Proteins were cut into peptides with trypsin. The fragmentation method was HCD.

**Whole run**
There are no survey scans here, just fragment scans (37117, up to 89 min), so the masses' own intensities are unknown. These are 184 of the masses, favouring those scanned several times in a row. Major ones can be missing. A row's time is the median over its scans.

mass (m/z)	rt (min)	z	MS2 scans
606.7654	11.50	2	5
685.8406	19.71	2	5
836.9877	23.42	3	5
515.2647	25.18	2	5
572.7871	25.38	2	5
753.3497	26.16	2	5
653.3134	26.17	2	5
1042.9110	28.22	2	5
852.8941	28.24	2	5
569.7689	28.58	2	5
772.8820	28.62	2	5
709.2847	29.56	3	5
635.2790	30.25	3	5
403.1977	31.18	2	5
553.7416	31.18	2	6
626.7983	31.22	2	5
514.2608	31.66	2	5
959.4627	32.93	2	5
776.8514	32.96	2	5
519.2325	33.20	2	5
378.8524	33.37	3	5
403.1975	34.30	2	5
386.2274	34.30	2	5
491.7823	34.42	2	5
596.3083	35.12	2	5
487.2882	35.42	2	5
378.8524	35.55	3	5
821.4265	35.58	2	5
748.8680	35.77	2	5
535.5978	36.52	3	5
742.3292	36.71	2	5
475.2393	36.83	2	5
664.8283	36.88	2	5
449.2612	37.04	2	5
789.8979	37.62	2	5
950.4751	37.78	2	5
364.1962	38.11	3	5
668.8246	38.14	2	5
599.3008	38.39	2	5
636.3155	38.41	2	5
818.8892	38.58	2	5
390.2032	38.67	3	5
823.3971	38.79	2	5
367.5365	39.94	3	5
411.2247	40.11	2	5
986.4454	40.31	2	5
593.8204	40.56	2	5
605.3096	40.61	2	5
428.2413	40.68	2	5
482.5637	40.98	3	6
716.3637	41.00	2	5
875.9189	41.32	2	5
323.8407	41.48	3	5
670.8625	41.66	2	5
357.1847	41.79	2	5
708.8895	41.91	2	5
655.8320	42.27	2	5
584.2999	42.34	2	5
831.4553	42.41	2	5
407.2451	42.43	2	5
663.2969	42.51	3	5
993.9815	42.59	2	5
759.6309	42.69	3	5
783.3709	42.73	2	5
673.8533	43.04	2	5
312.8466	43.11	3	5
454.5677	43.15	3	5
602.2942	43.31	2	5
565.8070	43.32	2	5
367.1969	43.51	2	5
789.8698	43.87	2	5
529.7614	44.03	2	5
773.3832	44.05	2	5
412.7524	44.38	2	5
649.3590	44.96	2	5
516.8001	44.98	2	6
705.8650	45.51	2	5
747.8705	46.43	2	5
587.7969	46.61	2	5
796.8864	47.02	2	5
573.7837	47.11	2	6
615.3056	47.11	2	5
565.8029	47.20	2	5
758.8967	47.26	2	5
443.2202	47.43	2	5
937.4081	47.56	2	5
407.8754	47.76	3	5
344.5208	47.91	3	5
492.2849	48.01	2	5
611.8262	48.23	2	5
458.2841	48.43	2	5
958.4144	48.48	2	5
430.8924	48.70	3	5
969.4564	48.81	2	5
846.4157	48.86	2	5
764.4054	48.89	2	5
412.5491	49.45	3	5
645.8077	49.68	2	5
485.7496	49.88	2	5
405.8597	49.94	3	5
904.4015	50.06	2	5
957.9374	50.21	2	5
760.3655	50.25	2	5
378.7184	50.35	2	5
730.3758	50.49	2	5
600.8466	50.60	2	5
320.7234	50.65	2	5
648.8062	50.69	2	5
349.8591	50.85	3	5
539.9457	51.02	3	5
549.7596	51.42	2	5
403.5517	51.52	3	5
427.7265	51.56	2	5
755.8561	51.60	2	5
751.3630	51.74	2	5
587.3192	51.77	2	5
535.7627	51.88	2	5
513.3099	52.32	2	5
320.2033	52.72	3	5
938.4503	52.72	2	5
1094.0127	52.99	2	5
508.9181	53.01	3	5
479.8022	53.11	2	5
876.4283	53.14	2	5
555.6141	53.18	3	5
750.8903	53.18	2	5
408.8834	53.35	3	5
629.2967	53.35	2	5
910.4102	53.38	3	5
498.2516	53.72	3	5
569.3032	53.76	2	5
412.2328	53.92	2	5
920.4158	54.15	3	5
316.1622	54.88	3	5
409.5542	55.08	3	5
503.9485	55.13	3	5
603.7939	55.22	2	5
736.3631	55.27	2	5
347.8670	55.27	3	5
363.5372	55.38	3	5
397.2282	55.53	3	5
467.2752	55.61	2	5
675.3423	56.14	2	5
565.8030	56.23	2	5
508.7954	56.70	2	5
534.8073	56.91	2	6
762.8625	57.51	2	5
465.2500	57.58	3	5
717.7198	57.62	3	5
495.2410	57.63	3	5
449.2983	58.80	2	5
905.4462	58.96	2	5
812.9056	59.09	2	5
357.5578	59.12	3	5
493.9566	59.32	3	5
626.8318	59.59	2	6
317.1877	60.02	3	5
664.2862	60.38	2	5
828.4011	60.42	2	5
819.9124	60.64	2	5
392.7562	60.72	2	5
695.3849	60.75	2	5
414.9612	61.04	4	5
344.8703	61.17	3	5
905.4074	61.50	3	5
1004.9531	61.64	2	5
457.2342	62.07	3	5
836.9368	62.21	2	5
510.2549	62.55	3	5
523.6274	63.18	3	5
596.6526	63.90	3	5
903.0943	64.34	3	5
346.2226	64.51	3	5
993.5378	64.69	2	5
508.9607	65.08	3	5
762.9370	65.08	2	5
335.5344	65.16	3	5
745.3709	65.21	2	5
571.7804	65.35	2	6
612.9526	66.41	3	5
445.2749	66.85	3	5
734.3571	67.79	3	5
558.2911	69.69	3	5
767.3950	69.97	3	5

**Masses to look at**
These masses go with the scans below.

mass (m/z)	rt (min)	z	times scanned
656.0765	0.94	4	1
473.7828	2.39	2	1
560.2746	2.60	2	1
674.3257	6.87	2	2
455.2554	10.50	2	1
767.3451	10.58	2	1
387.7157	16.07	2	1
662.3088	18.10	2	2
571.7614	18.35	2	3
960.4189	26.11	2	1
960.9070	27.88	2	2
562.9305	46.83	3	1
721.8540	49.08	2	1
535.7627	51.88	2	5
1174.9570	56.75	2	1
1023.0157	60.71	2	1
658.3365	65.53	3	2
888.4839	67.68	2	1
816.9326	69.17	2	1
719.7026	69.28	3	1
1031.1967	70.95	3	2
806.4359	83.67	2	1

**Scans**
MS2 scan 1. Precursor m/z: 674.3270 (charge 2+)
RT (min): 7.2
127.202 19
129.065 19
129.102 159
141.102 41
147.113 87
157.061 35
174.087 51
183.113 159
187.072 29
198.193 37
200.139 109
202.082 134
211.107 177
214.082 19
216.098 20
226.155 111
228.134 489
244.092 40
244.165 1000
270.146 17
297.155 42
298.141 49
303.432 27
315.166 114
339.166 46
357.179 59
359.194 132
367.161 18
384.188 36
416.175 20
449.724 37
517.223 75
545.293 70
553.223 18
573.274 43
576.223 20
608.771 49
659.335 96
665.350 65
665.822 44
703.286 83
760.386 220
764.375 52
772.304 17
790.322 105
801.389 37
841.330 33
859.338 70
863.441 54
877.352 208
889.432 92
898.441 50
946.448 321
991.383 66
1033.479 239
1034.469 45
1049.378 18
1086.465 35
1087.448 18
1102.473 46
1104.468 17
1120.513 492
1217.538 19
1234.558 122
Call: INSSGETNSVDPK
How sure: 99%
Peak assignments: 147.113 y1; 244.165 y2; 359.194 y3; 545.293 y5; 659.335 y6; 760.386 y7; 889.432 y8; 946.448 y9; 1033.479 y10; 1120.513 y11; 1234.558 y12; 228.134 b2; 315.166 b3; 129.102 y1-H2O; 226.155 y2-H2O; 1217.538 y12-NH3; 608.771 y12-H2O^2; 211.107 b2-NH3; 297.155 b3-H2O; 298.141 b3-NH3; 384.188 b4-H2O; 1086.465 b11-H2O; 1087.448 b11-NH3; 200.139 a2; 174.087 int. NS-CO; 187.072 int. GE; 202.082 int. NS; 216.098 int. TN; 416.175 int. NSVD

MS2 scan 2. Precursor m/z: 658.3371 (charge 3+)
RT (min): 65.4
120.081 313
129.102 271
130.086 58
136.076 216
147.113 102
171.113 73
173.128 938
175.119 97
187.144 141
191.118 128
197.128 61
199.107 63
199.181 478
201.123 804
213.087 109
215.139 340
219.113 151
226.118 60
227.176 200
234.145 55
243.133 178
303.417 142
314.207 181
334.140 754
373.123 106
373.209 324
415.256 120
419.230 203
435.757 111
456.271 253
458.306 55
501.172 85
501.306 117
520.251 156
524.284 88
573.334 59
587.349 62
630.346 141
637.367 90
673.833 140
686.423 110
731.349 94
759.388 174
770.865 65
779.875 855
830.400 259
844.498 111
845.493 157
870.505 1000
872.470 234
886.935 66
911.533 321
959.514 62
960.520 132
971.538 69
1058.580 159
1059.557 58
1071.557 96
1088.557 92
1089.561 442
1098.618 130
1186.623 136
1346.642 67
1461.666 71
Call: SLLTPDC(cam)GASVLEEKPEK
How sure: 99%
Peak assignments: 147.113 y1; 373.209 y3; 501.306 y4; 630.346 y5; 759.388 y6; 872.470 y7; 971.538 y8; 1058.580 y9; 1186.623 y11; 673.833 y12^2; 731.349 y13^2; 779.875 y14^2; 830.400 y15^2; 886.935 y16^2; 201.123 b2; 314.207 b3; 415.256 b4; 129.102 y1-H2O; 130.086 y1-NH3; 770.865 y14-H2O^2; 173.128 a2; 501.172 int. PDC(cam)GA

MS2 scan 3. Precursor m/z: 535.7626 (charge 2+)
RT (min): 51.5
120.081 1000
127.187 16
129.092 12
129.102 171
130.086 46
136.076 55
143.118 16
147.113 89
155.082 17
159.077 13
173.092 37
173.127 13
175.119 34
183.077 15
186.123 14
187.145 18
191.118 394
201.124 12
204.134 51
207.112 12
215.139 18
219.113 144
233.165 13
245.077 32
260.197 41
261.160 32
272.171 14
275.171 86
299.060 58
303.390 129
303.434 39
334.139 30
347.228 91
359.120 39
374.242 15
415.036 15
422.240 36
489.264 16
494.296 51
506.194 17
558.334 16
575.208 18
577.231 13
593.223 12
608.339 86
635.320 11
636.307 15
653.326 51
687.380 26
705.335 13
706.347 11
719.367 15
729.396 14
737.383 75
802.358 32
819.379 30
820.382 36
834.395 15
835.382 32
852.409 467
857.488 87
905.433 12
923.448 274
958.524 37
Call: FADENFSLK
How sure: 99%
Peak assignments: 147.113 y1; 260.197 y2; 347.228 y3; 494.296 y4; 608.339 y5; 737.383 y6; 852.409 y7; 923.448 y8; 219.113 b2; 334.139 b3; 577.231 b5; 129.102 y1-H2O; 130.086 y1-NH3; 719.367 y6-H2O; 834.395 y7-H2O; 835.382 y7-NH3; 905.433 y8-H2O; 191.118 a2; 173.127 int. SL-CO; 201.124 int. SL; 245.077 int. DE; 359.120 int. DEN; 120.081 immonium F

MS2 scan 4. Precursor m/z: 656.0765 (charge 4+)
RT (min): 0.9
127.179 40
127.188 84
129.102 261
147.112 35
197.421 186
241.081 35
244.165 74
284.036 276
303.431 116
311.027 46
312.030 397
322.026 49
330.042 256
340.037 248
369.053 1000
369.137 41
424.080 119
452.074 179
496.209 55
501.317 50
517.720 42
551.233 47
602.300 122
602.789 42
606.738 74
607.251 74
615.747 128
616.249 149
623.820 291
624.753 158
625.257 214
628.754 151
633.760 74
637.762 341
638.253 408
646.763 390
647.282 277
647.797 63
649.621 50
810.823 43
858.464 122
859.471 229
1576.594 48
Call: no peptide assigned

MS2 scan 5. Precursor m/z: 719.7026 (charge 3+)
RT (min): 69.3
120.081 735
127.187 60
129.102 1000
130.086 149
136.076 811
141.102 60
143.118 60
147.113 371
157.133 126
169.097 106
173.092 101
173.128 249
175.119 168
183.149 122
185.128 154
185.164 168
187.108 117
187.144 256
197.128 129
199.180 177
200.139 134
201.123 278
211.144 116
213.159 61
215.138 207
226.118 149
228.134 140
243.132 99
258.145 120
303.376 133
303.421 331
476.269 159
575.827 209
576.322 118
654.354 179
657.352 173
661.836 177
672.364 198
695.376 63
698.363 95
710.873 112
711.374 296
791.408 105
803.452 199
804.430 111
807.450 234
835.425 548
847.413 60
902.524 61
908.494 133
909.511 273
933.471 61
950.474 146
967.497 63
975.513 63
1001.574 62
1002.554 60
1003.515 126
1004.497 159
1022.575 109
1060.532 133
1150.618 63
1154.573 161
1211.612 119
Call: VRTDVTYPAGFM(ox)DVISIEK
How sure: 90%
Peak assignments: 147.113 y1; 476.269 y4; 803.452 y7; 950.474 y8; 1154.573 y10; 661.836 y12^2; 672.364 b6; 835.425 b7; 1003.515 b9; 1060.532 b10; 129.102 y1-H2O; 130.086 y1-NH3; 258.145 y2-H2O; 933.471 y8-NH3; 120.081 b2-NH3^2; 654.354 b6-H2O; 698.363 prec-CH4SO^3; 226.118 int. PAG; 136.076 immonium Y

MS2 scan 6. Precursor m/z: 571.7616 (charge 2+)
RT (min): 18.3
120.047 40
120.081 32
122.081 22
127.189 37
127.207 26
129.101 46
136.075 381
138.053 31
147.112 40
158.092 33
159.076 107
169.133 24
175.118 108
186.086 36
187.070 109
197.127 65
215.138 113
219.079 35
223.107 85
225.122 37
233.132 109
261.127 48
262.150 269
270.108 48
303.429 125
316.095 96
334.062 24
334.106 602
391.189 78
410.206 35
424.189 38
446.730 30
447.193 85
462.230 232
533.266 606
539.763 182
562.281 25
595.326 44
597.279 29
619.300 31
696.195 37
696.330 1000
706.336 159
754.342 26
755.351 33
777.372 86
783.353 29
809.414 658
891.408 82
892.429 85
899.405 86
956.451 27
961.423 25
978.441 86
Call: DAM(ox)LYAAESR
How sure: 99%
Peak assignments: 175.118 y1; 262.150 y2; 391.189 y3; 462.230 y4; 533.266 y5; 696.330 y6; 809.414 y7; 956.451 y8; 187.070 b2; 334.106 b3; 447.193 b4; 158.092 y1-NH3; 270.108 b3-CH4SO; 316.095 b3-H2O; 159.076 a2; 539.763 prec-CH4SO^2; 219.079 int. AM(ox); 233.132 int. M(ox)L-CO; 261.127 int. M(ox)L; 424.189 int. M(ox)LY; 136.075 immonium Y

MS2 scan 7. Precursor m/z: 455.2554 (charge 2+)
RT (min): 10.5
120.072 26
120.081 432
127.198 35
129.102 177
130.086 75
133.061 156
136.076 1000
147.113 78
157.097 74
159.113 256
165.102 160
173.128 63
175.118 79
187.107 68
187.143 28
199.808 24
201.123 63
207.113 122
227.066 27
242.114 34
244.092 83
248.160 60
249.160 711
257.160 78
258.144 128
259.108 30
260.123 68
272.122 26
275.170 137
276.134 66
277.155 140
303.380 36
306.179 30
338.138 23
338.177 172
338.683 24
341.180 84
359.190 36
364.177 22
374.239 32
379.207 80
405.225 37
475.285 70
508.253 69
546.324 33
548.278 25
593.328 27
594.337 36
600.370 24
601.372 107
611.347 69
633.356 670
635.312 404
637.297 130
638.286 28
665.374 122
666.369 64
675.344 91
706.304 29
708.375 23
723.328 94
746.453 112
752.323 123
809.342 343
Call: YLSATVQK
How sure: 99%
Peak assignments: 147.113 y1; 275.170 y2; 374.239 y3; 475.285 y4; 546.324 y5; 633.356 y6; 277.155 b2; 129.102 y1-H2O; 130.086 y1-NH3; 257.160 y2-H2O; 258.144 y2-NH3; 249.160 a2; 173.128 int. LS-CO; 201.123 int. LS; 242.114 int. SAT-H2O; 260.123 int. SAT; 359.190 int. SATV; 136.076 immonium Y

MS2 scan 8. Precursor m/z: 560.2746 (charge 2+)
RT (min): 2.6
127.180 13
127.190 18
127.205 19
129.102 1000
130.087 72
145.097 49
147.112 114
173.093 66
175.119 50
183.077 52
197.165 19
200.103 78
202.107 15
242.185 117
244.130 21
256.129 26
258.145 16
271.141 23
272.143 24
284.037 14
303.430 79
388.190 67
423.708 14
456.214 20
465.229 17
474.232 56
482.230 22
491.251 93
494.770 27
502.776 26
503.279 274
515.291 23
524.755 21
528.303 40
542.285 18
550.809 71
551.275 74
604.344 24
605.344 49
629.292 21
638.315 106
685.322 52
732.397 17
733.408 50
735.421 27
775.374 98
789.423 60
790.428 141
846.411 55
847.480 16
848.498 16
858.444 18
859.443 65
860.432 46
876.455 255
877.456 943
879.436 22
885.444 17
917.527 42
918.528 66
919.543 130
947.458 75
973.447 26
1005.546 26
Call: ATTAHFNTEK
How sure: 99%
Peak assignments: 147.112 y1; 491.251 y4; 638.315 y5; 775.374 y6; 388.190 y6^2; 846.411 y7; 423.708 y7^2; 947.458 y8; 474.232 y8^2; 524.755 y9^2; 173.093 b2; 482.230 b5; 973.447 b9; 129.102 y1-H2O; 130.087 y1-NH3; 258.145 y2-H2O; 465.229 y8-H2O^2; 256.129 b3-H2O; 145.097 a2; 551.275 prec-H2O^2

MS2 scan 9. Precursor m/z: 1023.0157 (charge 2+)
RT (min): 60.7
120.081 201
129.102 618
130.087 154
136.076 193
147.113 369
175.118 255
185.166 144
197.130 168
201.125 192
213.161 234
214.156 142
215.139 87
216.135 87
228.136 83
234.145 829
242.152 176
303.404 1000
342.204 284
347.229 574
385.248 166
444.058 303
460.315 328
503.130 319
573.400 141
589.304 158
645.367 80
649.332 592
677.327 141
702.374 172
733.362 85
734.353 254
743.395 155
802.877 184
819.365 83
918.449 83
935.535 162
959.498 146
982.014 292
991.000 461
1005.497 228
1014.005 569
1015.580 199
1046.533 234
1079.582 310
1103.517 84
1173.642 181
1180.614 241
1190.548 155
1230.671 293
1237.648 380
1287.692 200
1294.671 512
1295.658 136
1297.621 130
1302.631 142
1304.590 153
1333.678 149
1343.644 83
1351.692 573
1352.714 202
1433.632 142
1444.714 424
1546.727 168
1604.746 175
Call: IASLLLENSANVDAQDSAGR isolated at M+1
How sure: 90%
Peak assignments: 175.118 y1; 819.365 y8; 1103.517 y11; 1190.548 y12; 1304.590 y13; 1433.632 y14; 1546.727 y15; 385.248 b4; 1014.005 prec-NH3^2

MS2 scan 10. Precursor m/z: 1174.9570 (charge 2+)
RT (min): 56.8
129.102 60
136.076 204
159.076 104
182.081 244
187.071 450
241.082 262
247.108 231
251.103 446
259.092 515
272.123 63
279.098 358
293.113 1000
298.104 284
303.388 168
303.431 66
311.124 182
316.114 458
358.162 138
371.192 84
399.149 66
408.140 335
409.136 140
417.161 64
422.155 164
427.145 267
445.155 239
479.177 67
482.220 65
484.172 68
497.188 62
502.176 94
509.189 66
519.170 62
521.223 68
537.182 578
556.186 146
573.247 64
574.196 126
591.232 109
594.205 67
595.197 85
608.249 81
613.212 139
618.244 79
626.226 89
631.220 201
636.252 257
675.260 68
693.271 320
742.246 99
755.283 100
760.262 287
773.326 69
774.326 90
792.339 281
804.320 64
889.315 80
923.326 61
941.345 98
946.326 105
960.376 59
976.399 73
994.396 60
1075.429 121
Call: DYEEVGVDSVDAEGEEEGEEY
How sure: 99%
Peak assignments: 182.081 y1; 311.124 y2; 497.188 y4; 626.226 y5; 941.345 y8; 279.098 b2; 408.140 b3; 537.182 b4; 636.252 b5; 693.271 b6; 792.339 b7; 994.396 b9; 293.113 y2-H2O; 422.155 y3-H2O; 479.177 y4-H2O; 923.326 y8-H2O; 519.170 b4-H2O; 618.244 b5-H2O; 675.260 b6-H2O; 774.326 b7-H2O; 976.399 b9-H2O; 251.103 a2; 509.189 a4; 159.076 int. DA-CO; 187.071 int. DA; 241.082 int. EE-H2O; 259.092 int. EE; 272.123 int. GVD; 298.104 int. DAE-H2O; 316.114 int. DAE; 358.162 int. EEV; 371.192 int. VGVD; 417.161 int. DSVD; 445.155 int. EGEE; 521.223 int. YEEV; 136.076 immonium Y

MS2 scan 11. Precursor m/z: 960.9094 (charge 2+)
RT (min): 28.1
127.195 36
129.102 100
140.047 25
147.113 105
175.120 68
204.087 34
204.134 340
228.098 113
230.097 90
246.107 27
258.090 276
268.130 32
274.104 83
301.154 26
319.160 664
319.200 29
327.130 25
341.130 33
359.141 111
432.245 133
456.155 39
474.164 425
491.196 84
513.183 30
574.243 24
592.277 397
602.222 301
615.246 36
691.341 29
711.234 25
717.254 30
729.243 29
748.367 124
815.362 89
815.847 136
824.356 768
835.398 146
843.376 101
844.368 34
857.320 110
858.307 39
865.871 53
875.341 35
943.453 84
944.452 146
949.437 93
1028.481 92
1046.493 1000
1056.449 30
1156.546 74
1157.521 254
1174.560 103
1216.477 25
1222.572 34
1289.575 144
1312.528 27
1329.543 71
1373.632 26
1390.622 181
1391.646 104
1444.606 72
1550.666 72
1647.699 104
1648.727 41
Call: DGTPC(cam)TDQPNSGVC(cam)IN(deam)GK
How sure: 99%
Peak assignments: 147.113 y1; 204.134 y2; 319.160 y3; 432.245 y4; 592.277 y5; 691.341 y6; 748.367 y7; 835.398 y8; 949.437 y9; 1046.493 y10; 1174.560 y11; 1289.575 y12; 1390.622 y13; 1550.666 y14; 1647.699 y15; 824.356 y15^2; 274.104 b3; 1329.543 b13; 129.102 y1-H2O; 1028.481 y10-H2O; 1156.546 y11-H2O; 1157.521 y11-NH3; 815.362 y15-H2O^2; 815.847 y15-NH3^2; 865.871 y16-H2O^2; 513.183 b5-H2O; 729.243 b7-H2O; 857.320 b8-H2O; 858.307 b8-NH3; 1312.528 b13-NH3; 246.107 a3; 230.097 int. PC(cam)-CO; 258.090 int. PC(cam); 341.130 int. TPC(cam)-H2O; 359.141 int. TPC(cam); 474.164 int. PC(cam)TD; 602.222 int. PC(cam)TDQ

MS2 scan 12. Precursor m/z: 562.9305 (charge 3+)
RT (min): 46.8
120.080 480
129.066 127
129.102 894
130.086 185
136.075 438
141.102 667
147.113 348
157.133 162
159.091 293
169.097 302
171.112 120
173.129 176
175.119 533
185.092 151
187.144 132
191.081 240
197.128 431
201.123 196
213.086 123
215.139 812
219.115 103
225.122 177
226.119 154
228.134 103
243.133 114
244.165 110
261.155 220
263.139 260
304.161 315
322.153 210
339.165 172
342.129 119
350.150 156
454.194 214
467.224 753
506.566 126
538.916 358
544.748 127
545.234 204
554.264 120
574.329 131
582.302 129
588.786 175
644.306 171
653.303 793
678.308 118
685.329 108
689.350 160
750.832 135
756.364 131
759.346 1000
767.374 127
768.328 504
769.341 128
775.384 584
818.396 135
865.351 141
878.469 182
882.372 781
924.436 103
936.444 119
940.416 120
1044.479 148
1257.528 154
Call: APPDEPGREAEFENK isolated at M+1
How sure: 85%
Alternative assignments: something unlisted (prob. 15%)
Peak assignments: 147.113 y1; 261.155 y2; 588.786 y10^2; 653.303 y11^2; 759.346 y13^2; 506.566 y13^3; 538.916 y14^3; 169.097 b2; 129.102 y1-H2O; 130.086 y1-NH3; 644.306 y11-H2O^2; 750.832 y13-NH3^2; 141.102 a2; 342.129 int. PDE; 120.080 immonium F

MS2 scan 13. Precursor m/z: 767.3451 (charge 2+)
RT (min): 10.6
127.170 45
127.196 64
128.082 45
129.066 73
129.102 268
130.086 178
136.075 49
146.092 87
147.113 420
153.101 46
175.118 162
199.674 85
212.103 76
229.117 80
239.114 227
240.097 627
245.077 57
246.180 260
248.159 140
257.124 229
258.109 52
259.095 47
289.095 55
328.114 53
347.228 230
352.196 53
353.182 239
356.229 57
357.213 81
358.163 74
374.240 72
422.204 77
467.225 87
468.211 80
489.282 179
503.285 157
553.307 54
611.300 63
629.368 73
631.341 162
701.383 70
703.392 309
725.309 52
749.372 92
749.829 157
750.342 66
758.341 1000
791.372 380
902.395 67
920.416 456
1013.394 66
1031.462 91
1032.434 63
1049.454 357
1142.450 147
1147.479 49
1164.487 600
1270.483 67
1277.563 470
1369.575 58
Call: QQLDEEC(cam)QEQVK
How sure: 99%
Peak assignments: 147.113 y1; 246.180 y2; 374.240 y3; 503.285 y4; 631.341 y5; 791.372 y6; 920.416 y7; 1049.454 y8; 1164.487 y9; 1277.563 y10; 257.124 b2; 129.102 y1-H2O; 130.086 y1-NH3; 356.229 y3-H2O; 357.213 y3-NH3; 902.395 y7-H2O; 1032.434 y8-NH3; 239.114 b2-H2O; 240.097 b2-NH3; 352.196 b3-H2O; 353.182 b3-NH3; 467.225 b4-H2O; 468.211 b4-NH3; 725.309 b6-H2O; 1013.394 b8-H2O; 1142.450 b9-H2O; 1270.483 b10-H2O; 1369.575 b11-H2O; 758.341 prec-H2O^2; 229.117 int. LD; 245.077 int. DE; 258.109 int. QE; 259.095 int. EE; 289.095 int. C(cam)Q; 358.163 int. LDE

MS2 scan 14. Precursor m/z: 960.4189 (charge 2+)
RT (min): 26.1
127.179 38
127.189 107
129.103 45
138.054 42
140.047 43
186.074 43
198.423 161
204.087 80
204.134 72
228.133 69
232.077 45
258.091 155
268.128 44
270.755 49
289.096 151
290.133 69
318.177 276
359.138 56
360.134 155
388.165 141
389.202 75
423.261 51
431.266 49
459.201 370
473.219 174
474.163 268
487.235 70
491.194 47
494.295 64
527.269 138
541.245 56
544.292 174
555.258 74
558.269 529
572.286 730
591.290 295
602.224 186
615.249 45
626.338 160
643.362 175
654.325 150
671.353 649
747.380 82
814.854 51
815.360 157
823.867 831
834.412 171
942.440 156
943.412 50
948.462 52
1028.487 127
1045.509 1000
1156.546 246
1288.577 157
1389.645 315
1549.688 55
Relative to scan 11, the neutral mass is about 0.98 Da lighter. Shared peaks include that scan's y2. Shifted by that mass: scan 11's y3 to 318.177, y4 to 431.266, y5 to 591.290, y7 to 747.380, y8 to 834.412.
Call: DGTPC(cam)TDQPNSGVC(cam)INGK
How sure: 99%
Peak assignments: 204.134 y2; 318.177 y3; 431.266 y4; 591.290 y5; 747.380 y7; 834.412 y8; 948.462 y9; 1045.509 y10; 1288.577 y12; 1389.645 y13; 1549.688 y14; 823.867 y15^2; 129.103 y1-H2O; 1028.487 y10-NH3; 1156.546 y11-NH3; 814.854 y15-H2O^2; 815.360 y15-NH3^2; 228.133 int. IN; 258.091 int. PC(cam); 359.138 int. TPC(cam); 388.165 int. C(cam)IN; 474.163 int. PC(cam)TD; 487.235 int. VC(cam)IN; 602.224 int. PC(cam)TDQ

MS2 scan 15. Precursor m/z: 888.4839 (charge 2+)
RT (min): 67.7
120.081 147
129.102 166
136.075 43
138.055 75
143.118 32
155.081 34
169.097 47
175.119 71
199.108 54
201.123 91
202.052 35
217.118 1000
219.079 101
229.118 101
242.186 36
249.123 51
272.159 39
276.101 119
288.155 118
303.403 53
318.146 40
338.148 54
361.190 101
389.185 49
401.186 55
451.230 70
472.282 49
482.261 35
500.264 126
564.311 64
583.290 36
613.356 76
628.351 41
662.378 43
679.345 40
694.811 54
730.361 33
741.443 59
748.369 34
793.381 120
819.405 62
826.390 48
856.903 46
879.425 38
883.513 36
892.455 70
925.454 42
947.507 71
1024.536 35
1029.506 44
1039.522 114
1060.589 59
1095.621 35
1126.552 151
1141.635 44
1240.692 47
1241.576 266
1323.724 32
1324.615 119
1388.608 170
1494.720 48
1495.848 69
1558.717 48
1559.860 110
Call: VETGILKPGM(ox)VVTFAPT
How sure: 70%
Alternative assignments: VETGILKP(ox)GMVVTFAPT (prob. 25%)
Localization is not certain.
Peak assignments (first sequence): 217.118 y2; 288.155 y3; 229.118 b2; 500.264 b5; 613.356 b6; 741.443 b7; 1141.635 b11; 1240.692 b12; 1559.860 b15; 199.108 y2-H2O; 482.261 b5-H2O; 1024.536 b10-H2O; 1323.724 b13-H2O; 662.378 b13-H2O^2; 1495.848 b15-CH4SO; 201.123 a2; 272.159 int. TGI; 401.186 int. PGM(ox)V; 120.081 immonium F

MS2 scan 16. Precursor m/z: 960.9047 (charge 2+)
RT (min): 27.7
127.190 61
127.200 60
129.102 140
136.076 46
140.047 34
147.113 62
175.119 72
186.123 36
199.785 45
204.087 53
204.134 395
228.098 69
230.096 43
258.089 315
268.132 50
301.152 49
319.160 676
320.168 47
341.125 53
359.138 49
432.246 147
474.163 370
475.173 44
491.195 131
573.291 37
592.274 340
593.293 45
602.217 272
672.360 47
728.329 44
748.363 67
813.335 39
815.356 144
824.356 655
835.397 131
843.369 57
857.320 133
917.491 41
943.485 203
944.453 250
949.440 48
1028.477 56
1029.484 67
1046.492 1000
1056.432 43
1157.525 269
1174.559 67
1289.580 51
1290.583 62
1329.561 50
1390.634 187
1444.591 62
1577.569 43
The same precursor as scan 11 and at about the same time. The peaks in common include that scan's y7, y8, y9, y10, y11, y12, y13 and y15^2.
Call: DGTPC(cam)TDQPNSGVC(cam)IN(deam)GK
How sure: 99%
Peak assignments: 147.113 y1; 204.134 y2; 319.160 y3; 432.246 y4; 592.274 y5; 748.363 y7; 835.397 y8; 949.440 y9; 1046.492 y10; 1174.559 y11; 1289.580 y12; 1390.634 y13; 824.356 y15^2; 129.102 y1-H2O; 186.123 y2-H2O; 301.152 y3-H2O; 1028.477 y10-H2O; 1157.525 y11-NH3; 815.356 y15-H2O^2; 230.096 int. PC(cam)-CO; 258.089 int. PC(cam); 341.125 int. TPC(cam)-H2O; 359.138 int. TPC(cam); 474.163 int. PC(cam)TD; 1029.484 y10-H2O 13C; 1290.583 y12 13C

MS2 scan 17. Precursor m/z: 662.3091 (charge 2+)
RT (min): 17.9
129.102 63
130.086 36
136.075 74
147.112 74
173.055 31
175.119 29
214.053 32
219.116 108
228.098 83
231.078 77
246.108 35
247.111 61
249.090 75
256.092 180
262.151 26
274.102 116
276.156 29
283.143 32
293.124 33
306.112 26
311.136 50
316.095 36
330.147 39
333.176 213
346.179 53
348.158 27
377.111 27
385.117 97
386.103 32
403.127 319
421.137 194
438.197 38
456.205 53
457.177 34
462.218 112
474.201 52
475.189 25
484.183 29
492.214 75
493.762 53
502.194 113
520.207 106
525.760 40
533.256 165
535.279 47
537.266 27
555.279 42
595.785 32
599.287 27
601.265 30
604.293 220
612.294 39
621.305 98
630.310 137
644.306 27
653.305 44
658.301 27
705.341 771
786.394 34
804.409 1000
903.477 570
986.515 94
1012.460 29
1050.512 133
Call: DGTM(ox)VVTAAEGEK
How sure: 99%
Peak assignments: 147.112 y1; 276.156 y2; 333.176 y3; 462.218 y4; 533.256 y5; 604.293 y6; 705.341 y7; 804.409 y8; 903.477 y9; 1050.512 y10; 525.760 y10^2; 173.055 b2; 274.102 b3; 421.137 b4; 520.207 b5; 129.102 y1-H2O; 130.086 y1-NH3; 786.394 y8-H2O; 986.515 y10-CH4SO; 493.762 y10-CH4SO^2; 595.785 y12-H2O^2; 256.092 b3-H2O; 403.127 b4-H2O; 456.205 b5-CH4SO; 502.194 b5-H2O; 555.279 b6-CH4SO; 601.265 b6-H2O; 246.108 a3; 492.214 a5; 630.310 prec-CH4SO^2; 653.305 prec-H2O^2; 219.116 int. M(ox)V-CO; 231.078 int. TM(ox)-H2O; 247.111 int. M(ox)V; 249.090 int. TM(ox); 306.112 int. GTM(ox); 330.147 int. TM(ox)V-H2O; 346.179 int. M(ox)VV; 348.158 int. TM(ox)V

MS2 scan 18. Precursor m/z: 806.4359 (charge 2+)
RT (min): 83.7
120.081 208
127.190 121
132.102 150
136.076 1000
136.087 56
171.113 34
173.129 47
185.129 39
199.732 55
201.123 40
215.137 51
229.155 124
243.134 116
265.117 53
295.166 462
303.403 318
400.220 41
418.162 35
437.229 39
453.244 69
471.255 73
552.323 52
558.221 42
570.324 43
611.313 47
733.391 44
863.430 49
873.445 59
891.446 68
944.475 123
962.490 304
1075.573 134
Call: VGATAAVYSAAILEYL
How sure: 99%
Peak assignments: 132.102 y1; 295.166 y2; 400.220 b5; 471.255 b6; 570.324 b7; 733.391 b8; 891.446 b10; 962.490 b11; 1075.573 b12; 453.244 b6-H2O; 552.323 b7-H2O; 873.445 b10-H2O; 944.475 b11-H2O; 171.113 int. AV; 185.129 int. AI; 243.134 int. LE; 136.076 immonium Y

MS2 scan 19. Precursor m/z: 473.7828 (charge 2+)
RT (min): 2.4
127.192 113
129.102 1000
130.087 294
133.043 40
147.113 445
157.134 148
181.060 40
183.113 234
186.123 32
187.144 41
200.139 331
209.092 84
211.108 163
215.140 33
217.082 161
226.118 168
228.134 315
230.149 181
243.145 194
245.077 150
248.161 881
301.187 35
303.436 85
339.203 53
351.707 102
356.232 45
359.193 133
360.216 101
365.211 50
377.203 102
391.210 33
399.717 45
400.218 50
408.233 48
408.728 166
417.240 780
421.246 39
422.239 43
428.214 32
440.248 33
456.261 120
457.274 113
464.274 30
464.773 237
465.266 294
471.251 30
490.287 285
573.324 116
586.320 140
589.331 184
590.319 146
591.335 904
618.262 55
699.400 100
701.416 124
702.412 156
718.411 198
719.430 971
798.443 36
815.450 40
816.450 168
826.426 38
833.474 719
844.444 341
Call: INKTLETK
How sure: 99%
Peak assignments: 147.113 y1; 248.161 y2; 377.203 y3; 490.287 y4; 591.335 y5; 719.430 y6; 360.216 y6^2; 833.474 y7; 417.240 y7^2; 228.134 b2; 356.232 b3; 457.274 b4; 699.400 b6; 129.102 y1-H2O; 130.087 y1-NH3; 230.149 y2-H2O; 359.193 y3-H2O; 573.324 y5-H2O; 701.416 y6-H2O; 351.707 y6-NH3^2; 816.450 y7-NH3; 408.233 y7-H2O^2; 408.728 y7-NH3^2; 211.108 b2-NH3; 339.203 b3-NH3; 440.248 b4-NH3; 200.139 a2; 464.773 prec-H2O^2; 465.266 prec-NH3^2; 187.144 int. TL-CO; 215.140 int. TL; 243.145 int. NK

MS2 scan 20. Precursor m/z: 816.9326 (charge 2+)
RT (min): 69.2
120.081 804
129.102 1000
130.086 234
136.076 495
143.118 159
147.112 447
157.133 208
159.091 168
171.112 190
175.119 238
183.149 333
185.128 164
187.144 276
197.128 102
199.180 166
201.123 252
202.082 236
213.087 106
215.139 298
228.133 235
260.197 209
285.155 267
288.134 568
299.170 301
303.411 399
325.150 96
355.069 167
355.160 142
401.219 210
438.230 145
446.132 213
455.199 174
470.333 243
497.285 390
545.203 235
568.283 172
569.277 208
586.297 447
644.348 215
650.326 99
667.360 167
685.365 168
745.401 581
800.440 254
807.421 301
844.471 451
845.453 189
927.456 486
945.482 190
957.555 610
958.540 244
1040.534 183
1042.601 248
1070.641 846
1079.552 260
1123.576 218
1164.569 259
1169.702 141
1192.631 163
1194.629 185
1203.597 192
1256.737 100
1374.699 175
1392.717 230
Call: DNM(ox)SVILVTFPGAPR
How sure: 90%
Peak assignments: 175.119 y1; 497.285 y5; 644.348 y6; 745.401 y7; 844.471 y8; 957.555 y9; 1070.641 y10; 1169.702 y11; 1256.737 y12; 446.132 b4-H2O; 545.203 b5-H2O; 202.082 a2; 120.081 immonium F

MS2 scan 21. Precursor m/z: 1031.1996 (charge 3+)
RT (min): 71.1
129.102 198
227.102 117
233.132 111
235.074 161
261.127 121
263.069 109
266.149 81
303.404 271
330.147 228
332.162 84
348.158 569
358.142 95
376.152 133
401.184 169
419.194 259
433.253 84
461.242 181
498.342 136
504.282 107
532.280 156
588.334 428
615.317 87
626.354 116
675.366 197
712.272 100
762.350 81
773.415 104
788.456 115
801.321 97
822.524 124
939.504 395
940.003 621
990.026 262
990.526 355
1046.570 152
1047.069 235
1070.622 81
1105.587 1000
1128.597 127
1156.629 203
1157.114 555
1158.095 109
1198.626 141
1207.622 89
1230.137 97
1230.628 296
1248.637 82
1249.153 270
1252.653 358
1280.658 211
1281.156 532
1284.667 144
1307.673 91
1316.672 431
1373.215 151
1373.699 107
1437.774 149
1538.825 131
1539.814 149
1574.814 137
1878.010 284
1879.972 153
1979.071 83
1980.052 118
Call: no reliable match

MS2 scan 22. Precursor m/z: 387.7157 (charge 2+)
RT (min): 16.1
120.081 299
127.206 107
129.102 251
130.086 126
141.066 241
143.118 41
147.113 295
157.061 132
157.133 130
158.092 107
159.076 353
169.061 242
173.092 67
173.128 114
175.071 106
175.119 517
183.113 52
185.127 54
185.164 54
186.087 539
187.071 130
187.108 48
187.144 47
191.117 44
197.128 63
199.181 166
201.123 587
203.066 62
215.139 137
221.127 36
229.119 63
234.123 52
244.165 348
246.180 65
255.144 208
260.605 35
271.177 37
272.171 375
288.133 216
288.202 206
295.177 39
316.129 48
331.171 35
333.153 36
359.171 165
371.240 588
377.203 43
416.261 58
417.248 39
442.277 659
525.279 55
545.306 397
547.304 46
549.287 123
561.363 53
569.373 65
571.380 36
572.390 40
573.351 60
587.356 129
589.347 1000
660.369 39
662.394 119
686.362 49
Call: ANFAVPR
How sure: 95%
Peak assignments: 175.119 y1; 272.171 y2; 371.240 y3; 442.277 y4; 589.347 y5; 295.177 y5^2; 186.087 b2; 333.153 b3; 255.144 y2-NH3; 686.362 y6-NH3; 169.061 b2-NH3; 316.129 b3-NH3; 158.092 a2; 197.128 int. VP; 120.081 immonium F

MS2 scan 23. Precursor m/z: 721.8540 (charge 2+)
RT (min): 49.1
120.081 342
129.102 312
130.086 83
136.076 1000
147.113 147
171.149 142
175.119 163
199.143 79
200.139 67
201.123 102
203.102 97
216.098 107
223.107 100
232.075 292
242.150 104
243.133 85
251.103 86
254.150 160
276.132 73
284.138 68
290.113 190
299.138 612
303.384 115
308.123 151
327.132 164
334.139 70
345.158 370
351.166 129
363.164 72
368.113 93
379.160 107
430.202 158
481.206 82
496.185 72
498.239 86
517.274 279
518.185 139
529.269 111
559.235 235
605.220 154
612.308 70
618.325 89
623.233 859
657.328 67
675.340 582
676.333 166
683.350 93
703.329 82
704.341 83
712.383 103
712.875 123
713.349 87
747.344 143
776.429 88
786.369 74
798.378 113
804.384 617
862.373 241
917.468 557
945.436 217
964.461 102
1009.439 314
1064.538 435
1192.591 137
Call: YSGAFLEGTPTGSR
How sure: 90%
Peak assignments: 175.119 y1; 517.274 y5; 618.325 y6; 675.340 y7; 804.384 y8; 917.468 y9; 1064.538 y10; 1192.591 y12; 251.103 b2; 308.123 b3; 379.160 b4; 657.328 y7-H2O; 786.369 y8-H2O; 290.113 b3-H2O; 223.107 a2; 351.166 a4; 216.098 int. SGA; 243.133 int. LE; 276.132 int. GAF; 363.164 int. SGAF; 120.081 immonium F; 136.076 immonium Y

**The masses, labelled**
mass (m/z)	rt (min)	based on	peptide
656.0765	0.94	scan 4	unknown
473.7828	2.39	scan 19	INKTLETK
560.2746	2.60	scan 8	ATTAHFNTEK
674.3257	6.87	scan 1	INSSGETNSVDPK
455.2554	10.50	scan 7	YLSATVQK
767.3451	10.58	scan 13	QQLDEEC(cam)QEQVK
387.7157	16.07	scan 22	ANFAVPR
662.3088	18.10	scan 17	DGTM(ox)VVTAAEGEK
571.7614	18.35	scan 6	DAM(ox)LYAAESR
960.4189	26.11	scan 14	DGTPC(cam)TDQPNSGVC(cam)INGK
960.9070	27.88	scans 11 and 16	DGTPC(cam)TDQPNSGVC(cam)IN(deam)GK
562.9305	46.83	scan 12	APPDEPGREAEFENK isolated at M+1
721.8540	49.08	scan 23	YSGAFLEGTPTGSR
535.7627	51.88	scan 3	FADENFSLK
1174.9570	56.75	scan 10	DYEEVGVDSVDAEGEEEGEEY
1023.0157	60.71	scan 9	IASLLLENSANVDAQDSAGR isolated at M+1
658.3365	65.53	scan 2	SLLTPDC(cam)GASVLEEKPEK
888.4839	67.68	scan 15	VETGILKPGM(ox)VVTFAPT (site uncertain)
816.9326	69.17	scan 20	DNM(ox)SVILVTFPGAPR
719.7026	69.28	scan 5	VRTDVTYPAGFM(ox)DVISIEK
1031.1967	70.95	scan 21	unknown
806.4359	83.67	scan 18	VGATAAVYSAAILEYL